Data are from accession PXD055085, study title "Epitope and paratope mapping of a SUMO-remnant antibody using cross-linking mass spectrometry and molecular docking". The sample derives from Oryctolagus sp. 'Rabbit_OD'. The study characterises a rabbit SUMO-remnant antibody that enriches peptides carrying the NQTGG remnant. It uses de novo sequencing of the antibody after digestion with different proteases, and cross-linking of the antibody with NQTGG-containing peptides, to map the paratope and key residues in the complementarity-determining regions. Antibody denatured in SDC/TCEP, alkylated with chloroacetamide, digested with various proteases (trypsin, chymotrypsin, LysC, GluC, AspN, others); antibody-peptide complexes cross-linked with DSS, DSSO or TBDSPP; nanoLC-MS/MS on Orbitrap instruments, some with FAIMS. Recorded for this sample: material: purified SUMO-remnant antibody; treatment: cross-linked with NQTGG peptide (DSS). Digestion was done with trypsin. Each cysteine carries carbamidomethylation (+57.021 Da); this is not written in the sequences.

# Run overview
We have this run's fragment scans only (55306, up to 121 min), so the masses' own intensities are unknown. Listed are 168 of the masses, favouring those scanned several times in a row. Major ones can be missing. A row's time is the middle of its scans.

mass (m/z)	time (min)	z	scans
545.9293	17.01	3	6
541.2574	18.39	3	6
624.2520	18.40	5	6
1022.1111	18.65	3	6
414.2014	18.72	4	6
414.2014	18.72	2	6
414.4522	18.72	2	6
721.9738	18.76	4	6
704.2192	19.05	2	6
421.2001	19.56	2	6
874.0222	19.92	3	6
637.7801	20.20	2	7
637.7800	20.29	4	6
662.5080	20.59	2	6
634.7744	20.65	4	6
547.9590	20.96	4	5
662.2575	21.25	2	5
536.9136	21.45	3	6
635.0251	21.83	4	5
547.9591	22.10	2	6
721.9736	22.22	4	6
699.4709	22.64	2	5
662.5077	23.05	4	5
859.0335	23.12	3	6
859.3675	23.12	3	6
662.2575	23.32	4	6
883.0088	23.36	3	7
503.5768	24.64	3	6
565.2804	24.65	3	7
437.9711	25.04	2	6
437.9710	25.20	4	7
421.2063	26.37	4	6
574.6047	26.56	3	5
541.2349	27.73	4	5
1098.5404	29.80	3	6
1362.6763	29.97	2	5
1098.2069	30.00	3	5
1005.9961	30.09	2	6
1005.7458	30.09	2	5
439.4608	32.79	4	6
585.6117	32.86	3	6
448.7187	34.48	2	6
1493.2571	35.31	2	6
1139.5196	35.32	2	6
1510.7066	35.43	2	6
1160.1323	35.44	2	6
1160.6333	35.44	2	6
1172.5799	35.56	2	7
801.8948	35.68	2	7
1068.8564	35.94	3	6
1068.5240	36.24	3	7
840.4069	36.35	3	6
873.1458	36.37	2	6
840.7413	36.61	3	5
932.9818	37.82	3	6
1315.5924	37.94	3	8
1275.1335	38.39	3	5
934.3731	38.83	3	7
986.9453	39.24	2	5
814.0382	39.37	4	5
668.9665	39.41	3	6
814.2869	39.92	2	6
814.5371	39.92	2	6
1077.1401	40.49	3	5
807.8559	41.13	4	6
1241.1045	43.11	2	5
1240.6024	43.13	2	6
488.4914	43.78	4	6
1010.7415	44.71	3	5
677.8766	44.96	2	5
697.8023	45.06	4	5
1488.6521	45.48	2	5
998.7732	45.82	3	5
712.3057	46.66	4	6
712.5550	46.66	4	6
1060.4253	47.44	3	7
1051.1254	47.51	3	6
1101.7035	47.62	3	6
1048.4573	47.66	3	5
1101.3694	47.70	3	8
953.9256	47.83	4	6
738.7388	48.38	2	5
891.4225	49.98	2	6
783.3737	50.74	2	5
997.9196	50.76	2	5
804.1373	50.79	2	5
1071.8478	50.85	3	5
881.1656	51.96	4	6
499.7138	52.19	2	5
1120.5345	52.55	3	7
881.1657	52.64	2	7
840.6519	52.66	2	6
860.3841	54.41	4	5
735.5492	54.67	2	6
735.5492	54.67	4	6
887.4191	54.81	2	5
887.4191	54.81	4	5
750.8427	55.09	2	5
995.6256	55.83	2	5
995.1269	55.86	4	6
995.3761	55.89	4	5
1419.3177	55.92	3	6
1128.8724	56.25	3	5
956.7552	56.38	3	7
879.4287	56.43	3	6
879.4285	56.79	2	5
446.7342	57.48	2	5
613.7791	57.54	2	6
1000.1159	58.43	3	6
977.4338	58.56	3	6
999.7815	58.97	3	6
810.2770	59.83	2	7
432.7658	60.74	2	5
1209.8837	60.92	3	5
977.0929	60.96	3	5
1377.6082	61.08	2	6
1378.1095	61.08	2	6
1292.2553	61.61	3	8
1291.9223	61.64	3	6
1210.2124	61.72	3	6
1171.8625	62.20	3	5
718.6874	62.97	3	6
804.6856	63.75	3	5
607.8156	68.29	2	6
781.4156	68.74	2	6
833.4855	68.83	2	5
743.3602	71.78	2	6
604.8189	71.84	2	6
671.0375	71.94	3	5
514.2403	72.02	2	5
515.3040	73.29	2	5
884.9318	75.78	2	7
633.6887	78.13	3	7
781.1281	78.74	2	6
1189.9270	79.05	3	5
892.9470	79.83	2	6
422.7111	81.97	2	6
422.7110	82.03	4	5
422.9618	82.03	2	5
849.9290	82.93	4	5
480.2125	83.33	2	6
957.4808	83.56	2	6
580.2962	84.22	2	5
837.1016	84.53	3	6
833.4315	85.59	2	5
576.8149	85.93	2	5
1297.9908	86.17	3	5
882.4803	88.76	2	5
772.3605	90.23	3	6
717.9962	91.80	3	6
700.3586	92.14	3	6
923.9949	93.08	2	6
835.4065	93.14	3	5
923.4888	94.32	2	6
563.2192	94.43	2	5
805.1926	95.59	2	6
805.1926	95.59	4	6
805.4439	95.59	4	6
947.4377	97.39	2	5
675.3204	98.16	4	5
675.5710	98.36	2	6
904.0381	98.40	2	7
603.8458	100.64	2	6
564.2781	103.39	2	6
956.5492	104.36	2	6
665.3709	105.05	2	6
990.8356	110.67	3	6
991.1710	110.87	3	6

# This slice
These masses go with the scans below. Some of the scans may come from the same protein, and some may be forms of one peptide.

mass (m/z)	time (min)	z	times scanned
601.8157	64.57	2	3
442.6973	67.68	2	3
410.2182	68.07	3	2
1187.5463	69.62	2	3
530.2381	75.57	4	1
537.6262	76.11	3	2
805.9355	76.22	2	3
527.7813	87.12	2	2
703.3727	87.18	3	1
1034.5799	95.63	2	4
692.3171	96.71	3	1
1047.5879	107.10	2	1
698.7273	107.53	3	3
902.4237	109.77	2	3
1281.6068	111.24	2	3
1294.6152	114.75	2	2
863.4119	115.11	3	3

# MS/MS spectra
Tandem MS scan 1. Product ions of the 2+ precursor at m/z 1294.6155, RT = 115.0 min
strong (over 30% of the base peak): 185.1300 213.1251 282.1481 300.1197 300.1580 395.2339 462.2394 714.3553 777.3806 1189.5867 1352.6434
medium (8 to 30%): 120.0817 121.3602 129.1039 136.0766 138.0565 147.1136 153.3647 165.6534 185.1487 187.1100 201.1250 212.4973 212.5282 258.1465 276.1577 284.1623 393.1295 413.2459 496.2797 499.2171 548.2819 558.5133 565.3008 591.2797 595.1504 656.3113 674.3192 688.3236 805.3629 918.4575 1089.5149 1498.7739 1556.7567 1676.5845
Peak labels: 147.1136 (y1 +K); 276.1577 (y2 +E); 462.2394 (y3 +W); 591.2797 (y4 +E); 777.3806 (y6 +SV); 1189.5867 (y10); 1352.6434 (y11 +Y); 1556.7567 (y13 +GF); 213.1251 (b2 +[Delta:H(2)C(2)]-SV); 300.1580 (b3 +S); 413.2459 (b4 +L); 674.3192 (b6 +TC); 805.3629 (b7 +M); 918.4575 (b8 +I); 1089.5149 (b10 +NG); 129.1039 (y1-H2O); 258.1465 (y2-H2O); 282.1481 (b3-H2O); 395.2339 (b4-H2O); 496.2797 (b5-H2O); 656.3113 (b6-H2O); 185.1300 (a2); 187.1100 (int(VS)); 201.1250 (int(SL)); 300.1197 (int(PSD)); 393.1295 (int(TCM)); 120.0817 (immonium F); 136.0766 (immonium Y)
Peptide call: [Delta:H(2)C(2)]-SVSLTCMINGFYPSDISVEWEK [very likely]
From: Ig gamma chain C region (P01870, Oryctolagus cuniculus)

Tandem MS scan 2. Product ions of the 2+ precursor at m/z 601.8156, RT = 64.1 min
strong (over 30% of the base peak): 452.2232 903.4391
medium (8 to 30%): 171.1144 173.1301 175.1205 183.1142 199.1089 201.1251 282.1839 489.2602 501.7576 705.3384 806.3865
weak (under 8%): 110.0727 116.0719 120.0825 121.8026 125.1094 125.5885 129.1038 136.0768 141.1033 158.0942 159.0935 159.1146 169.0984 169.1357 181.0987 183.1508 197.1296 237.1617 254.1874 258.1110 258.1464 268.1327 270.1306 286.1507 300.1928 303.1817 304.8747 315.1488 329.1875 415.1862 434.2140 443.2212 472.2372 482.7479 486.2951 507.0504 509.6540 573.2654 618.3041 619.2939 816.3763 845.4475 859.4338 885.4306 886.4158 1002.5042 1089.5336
Peak labels: 175.1205 (y1 +R); 303.1817 (y2 +Q); 489.2602 (y3 +W); 618.3041 (y4 +E); 705.3384 (y5 +S); 806.3865 (y6 +T); 903.4391 (y7 +P); 452.2232 (y7 2+); 1002.5042 (y8 +V); 501.7576 (y8 2+); 1089.5336 (y9 +S); 201.1251 (b2 +LS); 300.1928 (b3 +V); 158.0942 (y1-NH3); 286.1507 (y2-NH3); 472.2372 (y3-NH3); 885.4306 (y7-H2O); 886.4158 (y7-NH3); 443.2212 (y7-H2O 2+); 183.1142 (b2-H2O); 282.1839 (b3-H2O); 173.1301 (a2); 169.1357 (int(VP-CO)); 171.1144 (int(PT-CO)); 181.0987 (int(PT-H2O)); 197.1296 (int(VP)); 199.1089 (int(PT)); 315.1488 (int(WQ)); 415.1862 (int(PTSE)); 159.0935 (immonium W)
Peptide call: LSVPTSEWQR [near certain]
From: Ig gamma chain C region (P01870, Oryctolagus cuniculus)

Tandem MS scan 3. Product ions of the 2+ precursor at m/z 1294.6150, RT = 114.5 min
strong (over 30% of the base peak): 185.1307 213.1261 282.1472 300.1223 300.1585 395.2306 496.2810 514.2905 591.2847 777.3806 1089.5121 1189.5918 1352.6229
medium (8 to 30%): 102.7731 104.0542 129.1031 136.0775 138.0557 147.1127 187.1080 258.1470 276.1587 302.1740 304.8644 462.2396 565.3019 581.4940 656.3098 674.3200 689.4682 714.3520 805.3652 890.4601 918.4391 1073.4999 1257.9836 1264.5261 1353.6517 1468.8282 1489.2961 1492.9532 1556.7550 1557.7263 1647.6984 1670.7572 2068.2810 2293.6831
Same precursor as scan 1. Recurring here: that scan's y1, y2, y3, y4, y6, y10, y11 and y13.
Peak labels: 147.1127 (y1 +K); 276.1587 (y2 +E); 462.2396 (y3 +W); 591.2847 (y4 +E); 777.3806 (y6 +SV); 890.4601 (y7 +I); 1189.5918 (y10 +PSD); 1352.6229 (y11 +Y); 1556.7550 (y13 +GF); 1670.7572 (y14 +N); 213.1261 (b2 +[Delta:H(2)C(2)]-SV); 300.1585 (b3 +S); 514.2905 (b5 +LT); 674.3200 (b6 +C); 805.3652 (b7 +M); 918.4391 (b8 +I); 1089.5121 (b10 +NG); 129.1031 (y1-H2O); 258.1470 (y2-H2O); 282.1472 (b3-H2O); 395.2306 (b4-H2O); 496.2810 (b5-H2O); 656.3098 (b6-H2O); 185.1307 (a2); 187.1080 (int(VS)); 300.1223 (int(PSD)); 302.1740 (int(SLT)); 104.0542 (immonium M); 136.0775 (immonium Y)
Peptide call: [Delta:H(2)C(2)]-SVSLTCMINGFYPSDISVEWEK [very likely]
From: Ig gamma chain C region (P01870, Oryctolagus cuniculus)

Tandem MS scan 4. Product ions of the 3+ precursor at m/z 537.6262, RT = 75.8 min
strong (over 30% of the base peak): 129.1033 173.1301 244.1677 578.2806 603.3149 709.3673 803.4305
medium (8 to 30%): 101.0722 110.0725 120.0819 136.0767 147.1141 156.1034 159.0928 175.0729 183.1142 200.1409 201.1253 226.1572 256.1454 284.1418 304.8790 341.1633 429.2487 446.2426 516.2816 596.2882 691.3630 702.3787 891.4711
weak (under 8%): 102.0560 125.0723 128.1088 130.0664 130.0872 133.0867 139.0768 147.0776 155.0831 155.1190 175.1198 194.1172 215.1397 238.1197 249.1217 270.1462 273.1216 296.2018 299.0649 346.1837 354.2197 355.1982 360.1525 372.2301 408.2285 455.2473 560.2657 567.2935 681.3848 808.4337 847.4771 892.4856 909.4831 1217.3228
Peak labels: 147.1141 (y1 +K); 244.1677 (y2 +P); 372.2301 (y3 +Q); 429.2487 (y4 +G); 516.2816 (y5 +S); 603.3149 (y6 +S); 702.3787 (y7 +V); 803.4305 (y8 +T); 284.1418 (b2 +PW); 341.1633 (b3 +G); 596.2882 (b6 +PGT); 709.3673 (b7 +L); 808.4337 (b8 +V); 909.4831 (b9 +T); 129.1033 (y1-H2O); 130.0872 (y1-NH3); 226.1572 (y2-H2O); 355.1982 (y3-NH3); 578.2806 (b6-H2O); 691.3630 (b7-H2O); 891.4711 (b9-H2O); 256.1454 (a2); 147.0776 (int(SS-CO)); 155.0831 (int(GP)); 173.1301 (int(VT-CO)); 175.0729 (int(SS)); 183.1142 (int(VT-H2O)); 201.1253 (int(VT)); 215.1397 (int(TL)); 273.1216 (int(SGQ)); 360.1525 (int(SSGQ)); 101.0722 (immonium Q); 159.0928 (immonium W)
Peptide call: PWGPGTLVTVSSGQPK [near certain]
From: IgG heavy chain VDJ region (A0A1Y1B9R2, Oryctolagus cuniculus)

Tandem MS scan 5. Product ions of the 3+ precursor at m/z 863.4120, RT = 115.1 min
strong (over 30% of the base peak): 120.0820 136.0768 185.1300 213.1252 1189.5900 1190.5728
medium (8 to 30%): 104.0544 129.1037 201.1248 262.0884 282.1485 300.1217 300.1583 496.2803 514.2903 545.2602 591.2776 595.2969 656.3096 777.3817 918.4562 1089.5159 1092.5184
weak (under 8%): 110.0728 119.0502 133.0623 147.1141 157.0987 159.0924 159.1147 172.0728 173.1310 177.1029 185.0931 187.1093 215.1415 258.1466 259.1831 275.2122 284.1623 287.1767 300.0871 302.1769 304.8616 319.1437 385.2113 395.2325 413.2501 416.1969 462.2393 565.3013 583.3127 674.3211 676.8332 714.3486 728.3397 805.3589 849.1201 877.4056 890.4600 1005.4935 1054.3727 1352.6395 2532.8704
Same neutral mass as scan 3, at another charge. Recurring here: that scan's b10, y1, y3, y4, y6, y7, y10 and y11.
Peak labels: 147.1141 (y1 +K); 462.2393 (y3 +WE); 591.2776 (y4 +E); 777.3817 (y6 +SV); 890.4600 (y7 +I); 1005.4935 (y8 +D); 1092.5184 (y9 +S); 1189.5900 (y10 +P); 595.2969 (y10 2+); 1352.6395 (y11 +Y); 676.8332 (y11 2+); 213.1252 (b2 +[Delta:H(2)C(2)]-SV); 300.1583 (b3 +S); 413.2501 (b4 +L); 514.2903 (b5 +T); 674.3211 (b6 +C); 805.3589 (b7 +M); 918.4562 (b8 +I); 1089.5159 (b10 +NG); 129.1037 (y1-H2O); 258.1466 (y2-H2O); 282.1485 (b3-H2O); 395.2325 (b4-H2O); 496.2803 (b5-H2O); 656.3096 (b6-H2O); 185.1300 (a2); 157.0987 (int(PS-CO)); 159.1147 (int(VS-CO)); 172.0728 (int(NG)); 173.1310 (int(SL-CO)); 185.0931 (int(PS)); 187.1093 (int(VS)); 201.1248 (int(SL)); 215.1415 (int(LT)); 262.0884 (int(TC)); 300.1217 (int(PSD)); 319.1437 (int(NGF)); 416.1969 (int(MING)); 104.0544 (immonium M); 120.0820 (immonium F); 136.0768 (immonium Y); 159.0924 (immonium W)
Peptide call: [Delta:H(2)C(2)]-SVSLTCMINGFYPSDISVEWEK [very likely]
From: Ig gamma chain C region (P01870, Oryctolagus cuniculus)

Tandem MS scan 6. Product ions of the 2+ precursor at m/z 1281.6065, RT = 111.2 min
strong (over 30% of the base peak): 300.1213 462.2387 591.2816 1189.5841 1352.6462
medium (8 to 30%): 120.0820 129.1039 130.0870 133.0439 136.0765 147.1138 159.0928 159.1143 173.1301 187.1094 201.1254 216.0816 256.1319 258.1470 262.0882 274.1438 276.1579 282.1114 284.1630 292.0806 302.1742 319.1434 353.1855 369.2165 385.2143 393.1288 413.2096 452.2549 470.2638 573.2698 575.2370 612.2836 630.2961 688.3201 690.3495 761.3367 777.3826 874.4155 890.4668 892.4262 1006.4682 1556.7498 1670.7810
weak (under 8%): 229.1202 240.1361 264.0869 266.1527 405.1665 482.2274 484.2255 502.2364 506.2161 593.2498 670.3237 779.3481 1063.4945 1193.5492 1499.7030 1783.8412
Against scan 5, the neutral mass is about 26.02 Da lighter. Shared peaks include that scan's y1, y3, y4, y6, y7, y10 and y11. Moved by the same mass: scan 5's b2 to 187.1094, b3 to 274.1438, b7 to 779.3481, b8 to 892.4262, b10 to 1063.4945.
Peak labels: 147.1138 (y1 +K); 276.1579 (y2 +E); 462.2387 (y3 +W); 591.2816 (y4 +E); 690.3495 (y5 +V); 777.3826 (y6 +S); 890.4668 (y7 +I); 1189.5841 (y10 +PSD); 1352.6462 (y11 +Y); 1499.7030 (y12 +F); 1556.7498 (y13 +G); 1670.7810 (y14 +N); 187.1094 (b2 +SV); 274.1438 (b3 +S); 779.3481 (b7); 892.4262 (b8 +I); 1006.4682 (b9 +N); 1063.4945 (b10 +G); 129.1039 (y1-H2O); 130.0870 (y1-NH3); 258.1470 (y2-H2O); 573.2698 (y4-H2O); 256.1319 (b3-H2O); 369.2165 (b4-H2O); 470.2638 (b5-H2O); 630.2961 (b6-H2O); 761.3367 (b7-H2O); 874.4155 (b8-H2O); 1193.5492 (b11-NH3); 159.1143 (a2); 173.1301 (int(SL-CO)); 201.1254 (int(SL)); 229.1202 (int(DI)); 262.0882 (int(TC)); 264.0869 (int(CM-CO)); 282.1114 (int(PSD-H2O)); 284.1630 (int(SLT-H2O)); 292.0806 (int(CM)); 300.1213 (int(PSD)); 302.1742 (int(SLT)); 319.1434 (int(NGF)); 393.1288 (int(TCM)); 405.1665 (int(CMI)); 502.2364 (int(SVEW)); 506.2161 (int(LTCM)); 120.0820 (immonium F); 133.0439 (immonium C(cam)); 136.0765 (immonium Y); 159.0928 (immonium W)
Peptide call: SVSLTCMINGFYPSDISVEWEK [near certain]
From: Ig gamma chain C region (P01870, Oryctolagus cuniculus)

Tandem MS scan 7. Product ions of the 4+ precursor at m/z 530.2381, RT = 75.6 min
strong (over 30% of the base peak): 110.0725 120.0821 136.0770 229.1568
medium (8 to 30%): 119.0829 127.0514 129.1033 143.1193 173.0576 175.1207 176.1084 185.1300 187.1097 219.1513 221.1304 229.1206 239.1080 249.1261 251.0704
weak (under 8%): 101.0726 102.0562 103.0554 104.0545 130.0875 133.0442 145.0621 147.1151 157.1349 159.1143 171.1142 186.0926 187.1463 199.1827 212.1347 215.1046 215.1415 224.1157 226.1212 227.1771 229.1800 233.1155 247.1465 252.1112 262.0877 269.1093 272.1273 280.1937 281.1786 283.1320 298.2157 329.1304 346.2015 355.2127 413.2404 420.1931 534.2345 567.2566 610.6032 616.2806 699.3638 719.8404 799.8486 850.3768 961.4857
Peak labels: 283.1320 (y2 +YT); 420.1931 (y3 +H); 534.2345 (y4 +N); 719.8404 (y12 2+); 799.8486 (y13 2+ +C); 850.3768 (y14 2+ +T); 567.2566 (y14 3+); 616.2806 (y15 3+ +F); 173.0576 (b2 +GD); 272.1273 (b3 +V); 102.0562 (y1-H2O); 145.0621 (a2); 157.1349 (int(AL-CO)); 159.1143 (int(SV-CO)); 185.1300 (int(AL)); 187.1097 (int(SV)); 215.1046 (int(DV)); 219.1513 (int(VF-CO)); 221.1304 (int(FT-CO)); 224.1157 (int(HN-CO)); 247.1465 (int(VF)); 249.1261 (int(FT)); 252.1112 (int(HN)); 262.0877 (int(TC)); 269.1093 (int(MH)); 104.0545 (immonium M); 110.0725 (immonium H); 120.0821 (immonium F); 133.0442 (immonium C(cam)); 136.0770 (immonium Y)
Peptide call: GDVFTCSVMHEALHNHYT [very likely]
From: Ig gamma chain C region (P01870, Oryctolagus cuniculus)

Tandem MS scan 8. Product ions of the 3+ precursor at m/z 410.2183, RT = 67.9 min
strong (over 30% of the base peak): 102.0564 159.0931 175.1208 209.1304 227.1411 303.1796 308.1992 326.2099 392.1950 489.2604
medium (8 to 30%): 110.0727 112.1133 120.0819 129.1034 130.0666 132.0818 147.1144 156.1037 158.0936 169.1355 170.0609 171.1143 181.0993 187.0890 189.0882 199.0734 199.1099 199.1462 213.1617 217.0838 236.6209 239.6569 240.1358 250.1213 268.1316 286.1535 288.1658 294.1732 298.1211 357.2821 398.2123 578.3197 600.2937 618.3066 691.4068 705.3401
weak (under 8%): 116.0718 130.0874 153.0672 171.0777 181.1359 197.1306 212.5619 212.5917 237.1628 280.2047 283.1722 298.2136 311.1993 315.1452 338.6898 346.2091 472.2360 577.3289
Compared with scan 2, this peptide measures about 26.02 Da heavier. Shared peaks include that scan's y1, y2, y3, y4 and y5. Moved by the same mass: that scan's b2 to 227.1411, b3 to 326.2099.
Peak labels: 175.1208 (y1 +R); 303.1796 (y2 +Q); 489.2604 (y3 +W); 618.3066 (y4 +E); 705.3401 (y5 +S); 227.1411 (b2 +[Delta:H(2)C(2)]-LS); 326.2099 (b3 +V); 158.0936 (y1-NH3); 286.1535 (y2-NH3); 472.2360 (y3-NH3); 236.6209 (y3-NH3 2+); 600.2937 (y4-H2O); 209.1304 (b2-H2O); 308.1992 (b3-H2O); 112.1133 (a1); 199.1462 (a2); 298.2136 (a3); 169.1355 (int(VP-CO)); 171.0777 (int(TS-H2O)); 171.1143 (int(PT-CO)); 181.0993 (int(PT-H2O)); 189.0882 (int(TS)); 197.1306 (int(VP)); 199.0734 (int(SE-H2O)); 199.1099 (int(PT)); 217.0838 (int(SE)); 102.0564 (immonium E); 159.0931 (immonium W)
Peptide call: [Delta:H(2)C(2)]-LSVPTSEWQR [very likely]
From: Ig gamma chain C region (P01870, Oryctolagus cuniculus)

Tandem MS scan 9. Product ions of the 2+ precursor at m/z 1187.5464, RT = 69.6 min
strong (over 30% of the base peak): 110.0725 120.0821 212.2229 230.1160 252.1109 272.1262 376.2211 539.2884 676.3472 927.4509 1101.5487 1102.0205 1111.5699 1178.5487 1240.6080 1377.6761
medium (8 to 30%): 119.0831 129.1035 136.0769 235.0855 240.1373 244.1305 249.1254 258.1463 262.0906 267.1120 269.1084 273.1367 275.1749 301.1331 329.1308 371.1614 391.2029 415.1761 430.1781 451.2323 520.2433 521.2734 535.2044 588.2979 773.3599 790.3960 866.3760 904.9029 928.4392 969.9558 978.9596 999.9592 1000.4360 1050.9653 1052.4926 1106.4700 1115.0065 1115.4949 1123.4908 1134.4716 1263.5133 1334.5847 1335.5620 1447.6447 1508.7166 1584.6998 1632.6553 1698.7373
Relative to scan 7, the neutral mass is about 256.15 Da heavier. The peaks in common include scan 7's b3. Moved by the same mass: scan 7's y2 to 539.2884 (y4 here), y3 to 676.3472 (y5 here), y4 to 790.3960 (y6 here).
Peak labels: 275.1749 (y2 +QK); 376.2211 (y3 +T); 539.2884 (y4 +Y); 676.3472 (y5 +H); 790.3960 (y6 +N); 927.4509 (y7 +H); 1111.5699 (y9 +AL); 1240.6080 (y10 +E); 1377.6761 (y11 +H); 1508.7166 (y12 +M); 272.1262 (b3 +GDV); 520.2433 (b5 +FT); 866.3760 (b8 +CSV); 1134.4716 (b10 +MH); 1263.5133 (b11 +E); 1447.6447 (b13 +AL); 1584.6998 (b14 +H); 1698.7373 (b15 +N); 129.1035 (y1-H2O); 258.1463 (y2-NH3); 521.2734 (y4-H2O); 773.3599 (y6-NH3); 244.1305 (a3); 1178.5487 (parent-H2O 2+); 230.1160 (int(TQ)); 249.1254 (int(FT)); 252.1109 (int(HN)); 267.1120 (int(HE)); 269.1084 (int(MH)); 273.1367 (int(HY-CO)); 301.1331 (int(HY)); 415.1761 (int(NHY)); 451.2323 (int(HEAL)); 110.0725 (immonium H); 120.0821 (immonium F); 136.0769 (immonium Y)
Peptide call: GDVFTCSVMHEALHNHYTQK [near certain]
From: Ig gamma chain C region (P01870, Oryctolagus cuniculus)

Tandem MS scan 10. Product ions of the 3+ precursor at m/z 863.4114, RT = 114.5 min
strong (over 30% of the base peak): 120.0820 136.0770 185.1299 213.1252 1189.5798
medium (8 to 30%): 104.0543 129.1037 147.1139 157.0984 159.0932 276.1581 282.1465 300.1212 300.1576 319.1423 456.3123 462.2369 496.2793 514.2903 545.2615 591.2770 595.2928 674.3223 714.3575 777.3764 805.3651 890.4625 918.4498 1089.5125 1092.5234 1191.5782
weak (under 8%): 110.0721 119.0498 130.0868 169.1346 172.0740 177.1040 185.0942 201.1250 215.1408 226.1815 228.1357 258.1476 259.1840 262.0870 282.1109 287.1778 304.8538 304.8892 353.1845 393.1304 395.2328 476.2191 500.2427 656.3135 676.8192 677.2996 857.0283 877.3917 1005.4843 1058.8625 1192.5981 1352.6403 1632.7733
Same precursor as scan 5. Recurring here: scan 5's y6, y7, y8, y9, y10, y10 2+, y11 and y11 2+.
Peak labels: 147.1139 (y1 +K); 276.1581 (y2 +E); 462.2369 (y3 +W); 591.2770 (y4 +E); 777.3764 (y6 +SV); 890.4625 (y7 +I); 1005.4843 (y8 +D); 1092.5234 (y9 +S); 1189.5798 (y10 +P); 595.2928 (y10 2+); 1352.6403 (y11 +Y); 676.8192 (y11 2+); 213.1252 (b2 +[Delta:H(2)C(2)]-SV); 300.1576 (b3 +S); 514.2903 (b5 +LT); 674.3223 (b6 +C); 805.3651 (b7 +M); 918.4498 (b8 +I); 1089.5125 (b10 +NG); 129.1037 (y1-H2O); 130.0868 (y1-NH3); 258.1476 (y2-H2O); 282.1465 (b3-H2O); 395.2328 (b4-H2O); 496.2793 (b5-H2O); 656.3135 (b6-H2O); 185.1299 (a2); 157.0984 (int(PS-CO)); 172.0740 (int(NG)); 185.0942 (int(PS)); 201.1250 (int(SL)); 215.1408 (int(LT)); 228.1357 (int(IN)); 262.0870 (int(TC)); 282.1109 (int(PSD-H2O)); 300.1212 (int(PSD)); 319.1423 (int(NGF)); 393.1304 (int(TCM)); 104.0543 (immonium M); 120.0820 (immonium F); 136.0770 (immonium Y); 159.0932 (immonium W)
Peptide call: [Delta:H(2)C(2)]-SVSLTCMINGFYPSDISVEWEK [very likely]
From: Ig gamma chain C region (P01870, Oryctolagus cuniculus)

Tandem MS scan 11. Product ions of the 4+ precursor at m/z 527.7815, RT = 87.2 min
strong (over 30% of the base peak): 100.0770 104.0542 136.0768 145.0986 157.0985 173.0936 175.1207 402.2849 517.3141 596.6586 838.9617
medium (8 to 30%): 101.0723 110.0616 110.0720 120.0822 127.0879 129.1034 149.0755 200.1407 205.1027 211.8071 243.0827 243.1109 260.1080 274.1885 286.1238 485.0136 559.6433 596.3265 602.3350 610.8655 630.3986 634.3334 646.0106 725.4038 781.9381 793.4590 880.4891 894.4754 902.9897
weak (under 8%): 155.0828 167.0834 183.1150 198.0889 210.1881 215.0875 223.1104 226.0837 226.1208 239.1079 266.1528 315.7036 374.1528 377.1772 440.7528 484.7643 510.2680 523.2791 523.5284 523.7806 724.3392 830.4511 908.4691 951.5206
Peak labels: 175.1207 (y1 +R); 274.1885 (y2 +V); 402.2849 (y3 +K); 517.3141 (y4 +D); 630.3986 (y5 +L); 315.7036 (y5 2+); 793.4590 (y6 +Y); 880.4891 (y7 +S); 440.7528 (y7 2+); 951.5206 (y8 +A); 610.8655 (y10 2+ +RL); 725.4038 (y12 2+ +ND); 781.9381 (y13 2+ +L); 838.9617 (y14 2+ +N); 559.6433 (y14 3+); 902.9897 (y15 2+ +Q); 602.3350 (y15 3+); 646.0106 (y16 3+ +M); 173.0936 (b2 +AT); 830.4511 (y14-NH3 2+); 894.4754 (y15-NH3 2+); 155.0828 (b2-H2O); 286.1238 (b3-H2O); 145.0986 (a2); 523.2791 (parent-H2O 4+); 523.5284 (parent-NH3 4+); 243.1109 (int(QN)); 260.1080 (int(MQ)); 374.1528 (int(MQN)); 101.0723 (immonium Q); 104.0542 (immonium M); 136.0768 (immonium Y); 523.7806 (parent-NH3 4+ isotope)
Peptide call: ATMQNLNDRLASYLDKVR [near certain]
From: Keratin, type I cytoskeletal 17 (KRT17, Q04695, Homo sapiens) (or a close relative), a common contaminant

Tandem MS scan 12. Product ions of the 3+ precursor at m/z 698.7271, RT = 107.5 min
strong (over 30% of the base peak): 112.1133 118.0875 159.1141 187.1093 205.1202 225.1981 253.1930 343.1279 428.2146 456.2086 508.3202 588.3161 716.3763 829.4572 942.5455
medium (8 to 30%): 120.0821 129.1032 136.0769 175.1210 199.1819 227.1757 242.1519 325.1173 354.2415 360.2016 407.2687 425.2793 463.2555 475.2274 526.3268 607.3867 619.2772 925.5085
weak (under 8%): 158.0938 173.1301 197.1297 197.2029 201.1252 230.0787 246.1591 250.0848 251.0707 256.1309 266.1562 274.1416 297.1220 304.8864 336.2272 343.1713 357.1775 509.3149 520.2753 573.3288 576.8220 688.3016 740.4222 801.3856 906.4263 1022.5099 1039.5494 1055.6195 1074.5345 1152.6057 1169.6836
Peak labels: 175.1210 (y1 +R); 246.1591 (y2 +A); 360.2016 (y3 +N); 475.2274 (y4 +D); 588.3161 (y5 +I); 716.3763 (y6 +Q); 829.4572 (y7 +L); 942.5455 (y8 +L); 1055.6195 (y9 +I); 1169.6836 (y10 +N); 253.1930 (b2 +[Delta:H(2)C(2)]-IL); 354.2415 (b3 +T); 425.2793 (b4 +A); 526.3268 (b5 +T); 740.4222 (b7 +VD); 925.5085 (b9 +NA); 1039.5494 (b10 +N); 158.0938 (y1-NH3); 343.1713 (y3-NH3); 463.2555 (y8-NH3 2+); 576.8220 (y10-NH3 2+); 336.2272 (b3-H2O); 407.2687 (b4-H2O); 508.3202 (b5-H2O); 607.3867 (b6-H2O); 1022.5099 (b10-NH3); 112.1133 (a1); 225.1981 (a2); 173.1301 (int(TV-CO)); 199.1819 (int(IL-CO)); 201.1252 (int(TV)); 227.1757 (int(IL)); 230.0787 (int(DN)); 242.1519 (int(LQ)); 256.1309 (int(TAT-H2O)); 274.1416 (int(TAT)); 357.1775 (int(QID))
Peptide call: [Delta:H(2)C(2)]-ILTATVDNANILLQIDNAR [likely]
From: Keratin, type I cytoskeletal 17 (KRT17, Q04695, Homo sapiens) (or a close relative), a common contaminant, if the peptide is right

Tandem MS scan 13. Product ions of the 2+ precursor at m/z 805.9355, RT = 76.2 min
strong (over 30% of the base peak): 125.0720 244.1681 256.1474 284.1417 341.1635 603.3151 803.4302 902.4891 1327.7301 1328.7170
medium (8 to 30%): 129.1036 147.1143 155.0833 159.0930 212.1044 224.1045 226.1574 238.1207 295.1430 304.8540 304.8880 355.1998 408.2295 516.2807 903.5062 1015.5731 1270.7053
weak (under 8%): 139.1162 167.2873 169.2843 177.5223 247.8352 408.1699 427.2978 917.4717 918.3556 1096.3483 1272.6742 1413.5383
Same neutral mass as scan 4, in a different charge state and at about the same time. Recurring here: that scan's b2, b3, y1, y2, y5, y6 and y8.
Peak labels: 147.1143 (y1 +K); 244.1681 (y2 +P); 516.2807 (y5 +SGQ); 603.3151 (y6 +S); 803.4302 (y8 +TV); 902.4891 (y9 +V); 1015.5731 (y10 +L); 1270.7053 (y13 +PGT); 1327.7301 (y14 +G); 284.1417 (b2 +PW); 341.1635 (b3 +G); 129.1036 (y1-H2O); 226.1574 (y2-H2O); 355.1998 (y3-NH3); 256.1474 (a2); 155.0833 (int(GP)); 212.1044 (int(GPG)); 159.0930 (immonium W)
Peptide call: PWGPGTLVTVSSGQPK [near certain]
From: IgG heavy chain VDJ region (A0A1Y1B9R2, Oryctolagus cuniculus)

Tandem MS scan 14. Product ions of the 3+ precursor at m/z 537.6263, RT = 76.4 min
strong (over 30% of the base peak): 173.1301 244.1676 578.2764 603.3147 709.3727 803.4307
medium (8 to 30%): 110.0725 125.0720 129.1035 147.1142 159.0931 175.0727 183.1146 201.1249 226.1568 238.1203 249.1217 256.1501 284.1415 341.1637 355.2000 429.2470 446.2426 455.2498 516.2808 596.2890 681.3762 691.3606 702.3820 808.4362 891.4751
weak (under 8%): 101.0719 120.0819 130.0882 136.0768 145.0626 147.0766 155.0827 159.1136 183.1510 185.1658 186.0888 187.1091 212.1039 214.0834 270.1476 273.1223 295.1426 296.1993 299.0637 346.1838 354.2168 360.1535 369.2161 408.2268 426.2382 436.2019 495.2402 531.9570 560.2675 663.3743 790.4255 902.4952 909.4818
The same precursor as scan 4. The peaks in common include scan 4's b9, y1, y2, y4, y5, y6, y7 and y8.
Peak labels: 147.1142 (y1 +K); 244.1676 (y2 +P); 429.2470 (y4 +GQ); 516.2808 (y5 +S); 603.3147 (y6 +S); 702.3820 (y7 +V); 803.4307 (y8 +T); 902.4952 (y9 +V); 284.1415 (b2 +PW); 341.1637 (b3 +G); 495.2402 (b5 +PG); 596.2890 (b6 +T); 709.3727 (b7 +L); 808.4362 (b8 +V); 909.4818 (b9 +T); 129.1035 (y1-H2O); 130.0882 (y1-NH3); 226.1568 (y2-H2O); 354.2168 (y3-H2O); 355.2000 (y3-NH3); 578.2764 (b6-H2O); 691.3606 (b7-H2O); 790.4255 (b8-H2O); 891.4751 (b9-H2O); 256.1501 (a2); 681.3762 (a7); 531.9570 (parent-NH3 3+); 145.0626 (int(SG)); 147.0766 (int(SS-CO)); 155.0827 (int(GP)); 159.1136 (int(VS-CO)); 173.1301 (int(VT-CO)); 175.0727 (int(SS)); 183.1146 (int(VT-H2O)); 186.0888 (int(GQ)); 187.1091 (int(VS)); 201.1249 (int(VT)); 212.1039 (int(GPG)); 273.1223 (int(SGQ)); 360.1535 (int(SSGQ)); 369.2161 (int(PGTL)); 101.0719 (immonium Q); 159.0931 (immonium W)
Peptide call: PWGPGTLVTVSSGQPK [near certain]
From: IgG heavy chain VDJ region (A0A1Y1B9R2, Oryctolagus cuniculus)

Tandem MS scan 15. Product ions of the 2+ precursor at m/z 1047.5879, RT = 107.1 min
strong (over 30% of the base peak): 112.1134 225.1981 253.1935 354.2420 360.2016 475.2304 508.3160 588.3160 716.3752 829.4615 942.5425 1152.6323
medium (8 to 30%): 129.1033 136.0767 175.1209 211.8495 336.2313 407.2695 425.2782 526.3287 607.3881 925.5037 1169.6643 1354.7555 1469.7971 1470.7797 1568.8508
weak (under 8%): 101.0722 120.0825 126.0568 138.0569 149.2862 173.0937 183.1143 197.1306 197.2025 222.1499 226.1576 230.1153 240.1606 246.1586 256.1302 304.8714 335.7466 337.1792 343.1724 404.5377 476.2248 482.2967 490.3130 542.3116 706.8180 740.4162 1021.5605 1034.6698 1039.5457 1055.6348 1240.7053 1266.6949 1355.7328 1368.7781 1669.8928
Peak labels: 175.1209 (y1 +R); 246.1586 (y2 +A); 360.2016 (y3 +N); 475.2304 (y4 +D); 588.3160 (y5 +I); 716.3752 (y6 +Q); 829.4615 (y7 +L); 942.5425 (y8 +L); 1055.6348 (y9 +I); 1169.6643 (y10 +N); 1240.7053 (y11 +A); 1354.7555 (y12 +N); 1469.7971 (y13 +D); 1568.8508 (y14 +V); 1669.8928 (y15 +T); 253.1935 (b2 +[Delta:H(2)C(2)]-IL); 354.2420 (b3 +T); 425.2782 (b4 +A); 526.3287 (b5 +T); 740.4162 (b7 +VD); 925.5037 (b9 +NA); 1039.5457 (b10 +N); 1152.6323 (b11 +I); 343.1724 (y3-NH3); 336.2313 (b3-H2O); 407.2695 (b4-H2O); 508.3160 (b5-H2O); 607.3881 (b6-H2O); 112.1134 (a1); 225.1981 (a2); 173.0937 (int(TA)); 101.0722 (immonium Q)
Peptide call: [Delta:H(2)C(2)]-ILTATVDNANILLQIDNAR [very likely]
From: Keratin, type I cytoskeletal 17 (KRT17, Q04695, Homo sapiens) (or a close relative), a common contaminant

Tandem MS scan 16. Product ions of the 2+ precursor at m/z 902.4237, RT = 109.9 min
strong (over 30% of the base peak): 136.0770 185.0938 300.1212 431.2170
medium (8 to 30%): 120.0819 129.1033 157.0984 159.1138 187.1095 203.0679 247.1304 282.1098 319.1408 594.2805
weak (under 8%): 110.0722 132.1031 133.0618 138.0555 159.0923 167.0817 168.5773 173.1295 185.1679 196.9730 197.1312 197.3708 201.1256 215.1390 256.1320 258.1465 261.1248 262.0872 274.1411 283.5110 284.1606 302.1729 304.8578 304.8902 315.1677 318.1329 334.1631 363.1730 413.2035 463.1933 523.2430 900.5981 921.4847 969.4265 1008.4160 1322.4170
Compared with scan 6, this peptide measures about 758.37 Da lighter. Shared peaks include that scan's b2 and b3. Shifted by that mass: that scan's y7 to 132.1031 (y1 here), y10 to 431.2170 (y4 here), y11 to 594.2805 (y5 here).
Peak labels: 132.1031 (y1 +I); 247.1304 (y2 +D); 334.1631 (y3 +S); 431.2170 (y4 +P); 594.2805 (y5 +Y); 187.1095 (b2 +SV); 274.1411 (b3 +S); 413.2035 (y4-H2O); 256.1320 (b3-H2O); 159.1138 (a2); 157.0984 (int(PS-CO)); 167.0817 (int(PS-H2O)); 173.1295 (int(SL-CO)); 185.0938 (int(PS)); 197.1312 (int(LT-H2O)); 201.1256 (int(SL)); 203.0679 (int(SD)); 215.1390 (int(LT)); 261.1248 (int(YP)); 262.0872 (int(TC)); 282.1098 (int(PSD-H2O)); 284.1606 (int(SLT-H2O)); 300.1212 (int(PSD)); 302.1729 (int(SLT)); 319.1408 (int(NGF)); 120.0819 (immonium F); 136.0770 (immonium Y)
Peptide call: SVSLTCMINGFYPSDI [very likely]
From: Ig gamma chain C region (P01870, Oryctolagus cuniculus)

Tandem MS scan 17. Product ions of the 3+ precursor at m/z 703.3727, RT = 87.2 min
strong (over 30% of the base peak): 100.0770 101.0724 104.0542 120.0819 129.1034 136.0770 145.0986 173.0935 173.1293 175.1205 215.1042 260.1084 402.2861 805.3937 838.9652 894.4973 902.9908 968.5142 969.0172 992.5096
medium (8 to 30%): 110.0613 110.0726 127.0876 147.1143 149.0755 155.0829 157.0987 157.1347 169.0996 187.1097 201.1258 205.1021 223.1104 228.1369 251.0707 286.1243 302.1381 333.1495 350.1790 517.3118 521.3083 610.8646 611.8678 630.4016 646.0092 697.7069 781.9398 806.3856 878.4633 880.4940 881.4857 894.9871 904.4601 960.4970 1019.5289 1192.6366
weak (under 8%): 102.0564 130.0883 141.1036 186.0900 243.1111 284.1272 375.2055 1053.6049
Same neutral mass as scan 11, at another charge and at about the same time. The peaks in common include scan 11's y4, y5, y7, y10 2+, y13 2+, y14 2+, y15 2+ and y16 3+.
Peak labels: 175.1205 (y1 +R); 402.2861 (y3 +KV); 517.3118 (y4 +D); 630.4016 (y5 +L); 880.4940 (y7 +SY); 610.8646 (y10 2+ +RLA); 781.9398 (y13 2+ +LND); 838.9652 (y14 2+ +N); 902.9908 (y15 2+ +Q); 968.5142 (y16 2+ +M); 646.0092 (y16 3+); 173.0935 (b2 +AT); 155.0829 (b2-H2O); 286.1243 (b3-H2O); 145.0986 (a2); 228.1369 (int(NL)); 243.1111 (int(QN)); 260.1084 (int(MQ)); 101.0724 (immonium Q); 104.0542 (immonium M); 136.0770 (immonium Y); 969.0172 (y16 2+ isotope)
Peptide call: ATMQNLNDRLASYLDKVR [near certain]
From: Keratin, type I cytoskeletal 17 (KRT17, Q04695, Homo sapiens) (or a close relative), a common contaminant

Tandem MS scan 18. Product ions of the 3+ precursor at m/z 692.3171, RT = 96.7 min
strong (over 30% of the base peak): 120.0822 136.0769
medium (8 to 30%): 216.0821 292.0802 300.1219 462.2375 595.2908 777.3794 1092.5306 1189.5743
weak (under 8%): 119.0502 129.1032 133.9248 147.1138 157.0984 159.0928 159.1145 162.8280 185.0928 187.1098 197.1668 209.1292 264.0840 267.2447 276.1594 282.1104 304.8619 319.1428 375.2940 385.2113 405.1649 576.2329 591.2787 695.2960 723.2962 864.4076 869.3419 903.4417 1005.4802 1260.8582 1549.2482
Relative to scan 6, this peptide measures about 487.27 Da lighter. Shared peaks include that scan's y1, y2, y3, y4, y6 and y10. Shifted by that mass: that scan's b7 to 292.0802 (b2 here), b8 to 405.1649 (b3 here), b10 to 576.2329 (b5 here).
Peak labels: 147.1138 (y1 +K); 276.1594 (y2 +E); 462.2375 (y3 +W); 591.2787 (y4 +E); 777.3794 (y6 +SV); 1005.4802 (y8 +DI); 1092.5306 (y9 +S); 1189.5743 (y10 +P); 595.2908 (y10 2+); 292.0802 (b2 +CM); 405.1649 (b3 +I); 576.2329 (b5 +NG); 723.2962 (b6 +F); 129.1032 (y1-H2O); 869.3419 (b7-NH3); 264.0840 (a2); 157.0984 (int(PS-CO)); 159.1145 (int(SV-CO)); 185.0928 (int(PS)); 187.1098 (int(SV)); 282.1104 (int(PSD-H2O)); 300.1219 (int(PSD)); 319.1428 (int(NGF)); 120.0822 (immonium F); 136.0769 (immonium Y); 159.0928 (immonium W)
Peptide call: CMINGFYPSDISVEWEK [near certain]
From: Ig gamma chain C region (P01870, Oryctolagus cuniculus)

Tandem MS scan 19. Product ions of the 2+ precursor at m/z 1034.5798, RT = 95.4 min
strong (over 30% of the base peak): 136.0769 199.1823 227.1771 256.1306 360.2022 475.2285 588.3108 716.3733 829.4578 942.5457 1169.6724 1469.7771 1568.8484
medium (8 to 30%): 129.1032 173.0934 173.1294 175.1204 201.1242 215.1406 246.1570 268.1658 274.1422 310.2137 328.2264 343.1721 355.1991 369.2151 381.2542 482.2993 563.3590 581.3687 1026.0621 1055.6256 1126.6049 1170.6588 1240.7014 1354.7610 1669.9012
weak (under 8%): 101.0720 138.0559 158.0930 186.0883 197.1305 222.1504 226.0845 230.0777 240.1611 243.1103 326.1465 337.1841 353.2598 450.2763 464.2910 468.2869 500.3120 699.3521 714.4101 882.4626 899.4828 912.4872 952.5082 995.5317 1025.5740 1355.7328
Against scan 15, the neutral mass is about 26.02 Da lighter. Shared peaks include scan 15's y8, y9, y10, y11, y12, y13, y14 and y15. Shifted by that mass: scan 15's b2 to 227.1771, b3 to 328.2264, b5 to 500.3120, b7 to 714.4101, b9 to 899.4828.
Peak labels: 175.1204 (y1 +R); 246.1570 (y2 +A); 360.2022 (y3 +N); 475.2285 (y4 +D); 588.3108 (y5 +I); 716.3733 (y6 +Q); 829.4578 (y7 +L); 942.5457 (y8 +L); 1055.6256 (y9 +I); 1169.6724 (y10 +N); 1240.7014 (y11 +A); 1354.7610 (y12 +N); 1469.7771 (y13 +D); 1568.8484 (y14 +V); 1669.9012 (y15 +T); 227.1771 (b2 +IL); 328.2264 (b3 +T); 500.3120 (b5 +AT); 714.4101 (b7 +VD); 899.4828 (b9 +NA); 1126.6049 (b11 +NI); 158.0930 (y1-NH3); 343.1721 (y3-NH3); 699.3521 (y6-NH3); 912.4872 (y17-H2O 2+); 310.2137 (b3-H2O); 381.2542 (b4-H2O); 482.2993 (b5-H2O); 581.3687 (b6-H2O); 882.4626 (b9-NH3); 995.5317 (b10-H2O); 199.1823 (a2); 1025.5740 (parent-H2O 2+); 1026.0621 (parent-NH3 2+); 173.0934 (int(TA)); 173.1294 (int(TV-CO)); 186.0883 (int(NA)); 197.1305 (int(LT-H2O)); 201.1242 (int(TV)); 215.1406 (int(LT)); 230.0777 (int(DN)); 256.1306 (int(TAT-H2O)); 274.1422 (int(TAT)); 101.0720 (immonium Q)
Peptide call: ILTATVDNANILLQIDNAR [near certain]
From: Keratin, type I cytoskeletal 17 (KRT17, Q04695, Homo sapiens) (or a close relative), a common contaminant

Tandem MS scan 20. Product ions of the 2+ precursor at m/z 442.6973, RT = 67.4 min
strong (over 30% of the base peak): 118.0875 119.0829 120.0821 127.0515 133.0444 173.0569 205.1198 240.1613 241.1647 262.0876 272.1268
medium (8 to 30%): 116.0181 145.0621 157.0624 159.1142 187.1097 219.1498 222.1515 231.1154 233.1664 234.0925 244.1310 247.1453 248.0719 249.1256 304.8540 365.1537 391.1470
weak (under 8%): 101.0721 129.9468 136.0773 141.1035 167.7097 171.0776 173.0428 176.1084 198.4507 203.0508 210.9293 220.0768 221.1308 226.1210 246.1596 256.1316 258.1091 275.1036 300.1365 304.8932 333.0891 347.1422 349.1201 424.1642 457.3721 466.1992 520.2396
Peak labels: 118.0875 (y1 +V); 205.1198 (y2 +S); 365.1537 (y3 +C); 466.1992 (y4 +T); 173.0569 (b2 +GD); 272.1268 (b3 +V); 520.2396 (b5 +FT); 187.1097 (y2-H2O); 347.1422 (y3-H2O); 145.0621 (a2); 244.1310 (a3); 349.1201 (int(TCS)); 120.0821 (immonium F); 133.0444 (immonium C(cam))
Peptide call: GDVFTCSV [near certain]
From: Ig gamma chain C region (P01870, Oryctolagus cuniculus)

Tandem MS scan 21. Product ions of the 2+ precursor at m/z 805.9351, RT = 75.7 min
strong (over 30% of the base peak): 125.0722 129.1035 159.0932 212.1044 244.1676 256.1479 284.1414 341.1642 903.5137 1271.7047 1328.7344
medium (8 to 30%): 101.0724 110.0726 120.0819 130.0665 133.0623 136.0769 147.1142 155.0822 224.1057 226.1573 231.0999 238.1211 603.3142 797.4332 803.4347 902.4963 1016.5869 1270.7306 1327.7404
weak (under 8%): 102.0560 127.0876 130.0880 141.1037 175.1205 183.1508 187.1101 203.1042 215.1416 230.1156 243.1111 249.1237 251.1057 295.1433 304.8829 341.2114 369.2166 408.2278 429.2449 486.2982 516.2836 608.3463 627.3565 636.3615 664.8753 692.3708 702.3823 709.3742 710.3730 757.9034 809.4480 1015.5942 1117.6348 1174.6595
The same precursor as scan 13. Recurring here: that scan's y1, y2, y5, y6, y8, y9, y10 and y14.
Peak labels: 147.1142 (y1 +K); 244.1676 (y2 +P); 429.2449 (y4 +GQ); 516.2836 (y5 +S); 603.3142 (y6 +S); 702.3823 (y7 +V); 803.4347 (y8 +T); 902.4963 (y9 +V); 1015.5942 (y10 +L); 1327.7404 (y14); 284.1414 (b2 +PW); 341.1642 (b3 +G); 709.3742 (b7); 129.1035 (y1-H2O); 130.0880 (y1-NH3); 226.1573 (y2-H2O); 256.1479 (a2); 797.4332 (parent-NH3 2+); 127.0876 (int(GP-CO)); 155.0822 (int(GP)); 187.1101 (int(VS)); 212.1044 (int(GPG)); 215.1416 (int(TL)); 369.2166 (int(PGTL)); 101.0724 (immonium Q); 159.0932 (immonium W)
Peptide call: PWGPGTLVTVSSGQPK [near certain]
From: IgG heavy chain VDJ region (A0A1Y1B9R2, Oryctolagus cuniculus)

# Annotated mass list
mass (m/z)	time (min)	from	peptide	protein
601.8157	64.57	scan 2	LSVPTSEWQR	Ig gamma chain C region (P01870)
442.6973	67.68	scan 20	GDVFTCSV	Ig gamma chain C region (P01870)
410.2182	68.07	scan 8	[Delta:H(2)C(2)]-LSVPTSEWQR	Ig gamma chain C region (P01870)
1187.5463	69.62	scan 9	GDVFTCSVMHEALHNHYTQK	Ig gamma chain C region (P01870)
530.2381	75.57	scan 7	GDVFTCSVMHEALHNHYT	Ig gamma chain C region (P01870)
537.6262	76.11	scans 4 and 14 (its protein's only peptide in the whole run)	PWGPGTLVTVSSGQPK	IgG heavy chain VDJ region (A0A1Y1B9R2) (rests on one peptide)
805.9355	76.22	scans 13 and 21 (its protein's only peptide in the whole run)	PWGPGTLVTVSSGQPK	IgG heavy chain VDJ region (A0A1Y1B9R2) (rests on one peptide)
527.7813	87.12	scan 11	ATMQNLNDRLASYLDKVR	KRT17 of Homo sapiens (or a close relative), a contaminant
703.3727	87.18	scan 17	ATMQNLNDRLASYLDKVR	KRT17 of Homo sapiens (or a close relative), a contaminant
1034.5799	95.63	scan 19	ILTATVDNANILLQIDNAR	KRT17 of Homo sapiens (or a close relative), a contaminant
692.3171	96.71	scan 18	CMINGFYPSDISVEWEK	Ig gamma chain C region (P01870)
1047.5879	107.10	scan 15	[Delta:H(2)C(2)]-ILTATVDNANILLQIDNAR	KRT17 of Homo sapiens (or a close relative), a contaminant
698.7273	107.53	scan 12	[Delta:H(2)C(2)]-ILTATVDNANILLQIDNAR (uncertain)	KRT17 of Homo sapiens (or a close relative), a contaminant, if the peptide is right
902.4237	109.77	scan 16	SVSLTCMINGFYPSDI	Ig gamma chain C region (P01870)
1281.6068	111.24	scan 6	SVSLTCMINGFYPSDISVEWEK	Ig gamma chain C region (P01870)
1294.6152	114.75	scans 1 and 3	[Delta:H(2)C(2)]-SVSLTCMINGFYPSDISVEWEK	Ig gamma chain C region (P01870)
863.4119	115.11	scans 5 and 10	[Delta:H(2)C(2)]-SVSLTCMINGFYPSDISVEWEK	Ig gamma chain C region (P01870)

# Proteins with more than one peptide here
- Scans 1, 2, 3, 5, 6, 7, 8, 9, 10, 16, 18 and 20: 7 peptides of Ig gamma chain C region (P01870, Oryctolagus cuniculus). These scans cover residues 238-259 and 286-315 of its 323 residues.
- Scans 11, 15, 17 and 19: 2 peptides of Keratin, type I cytoskeletal 17 (KRT17, Q04695, Homo sapiens), a common contaminant. These scans cover residues 86-103 and 145-163 of its 432 residues. Scan 12 may belong here too.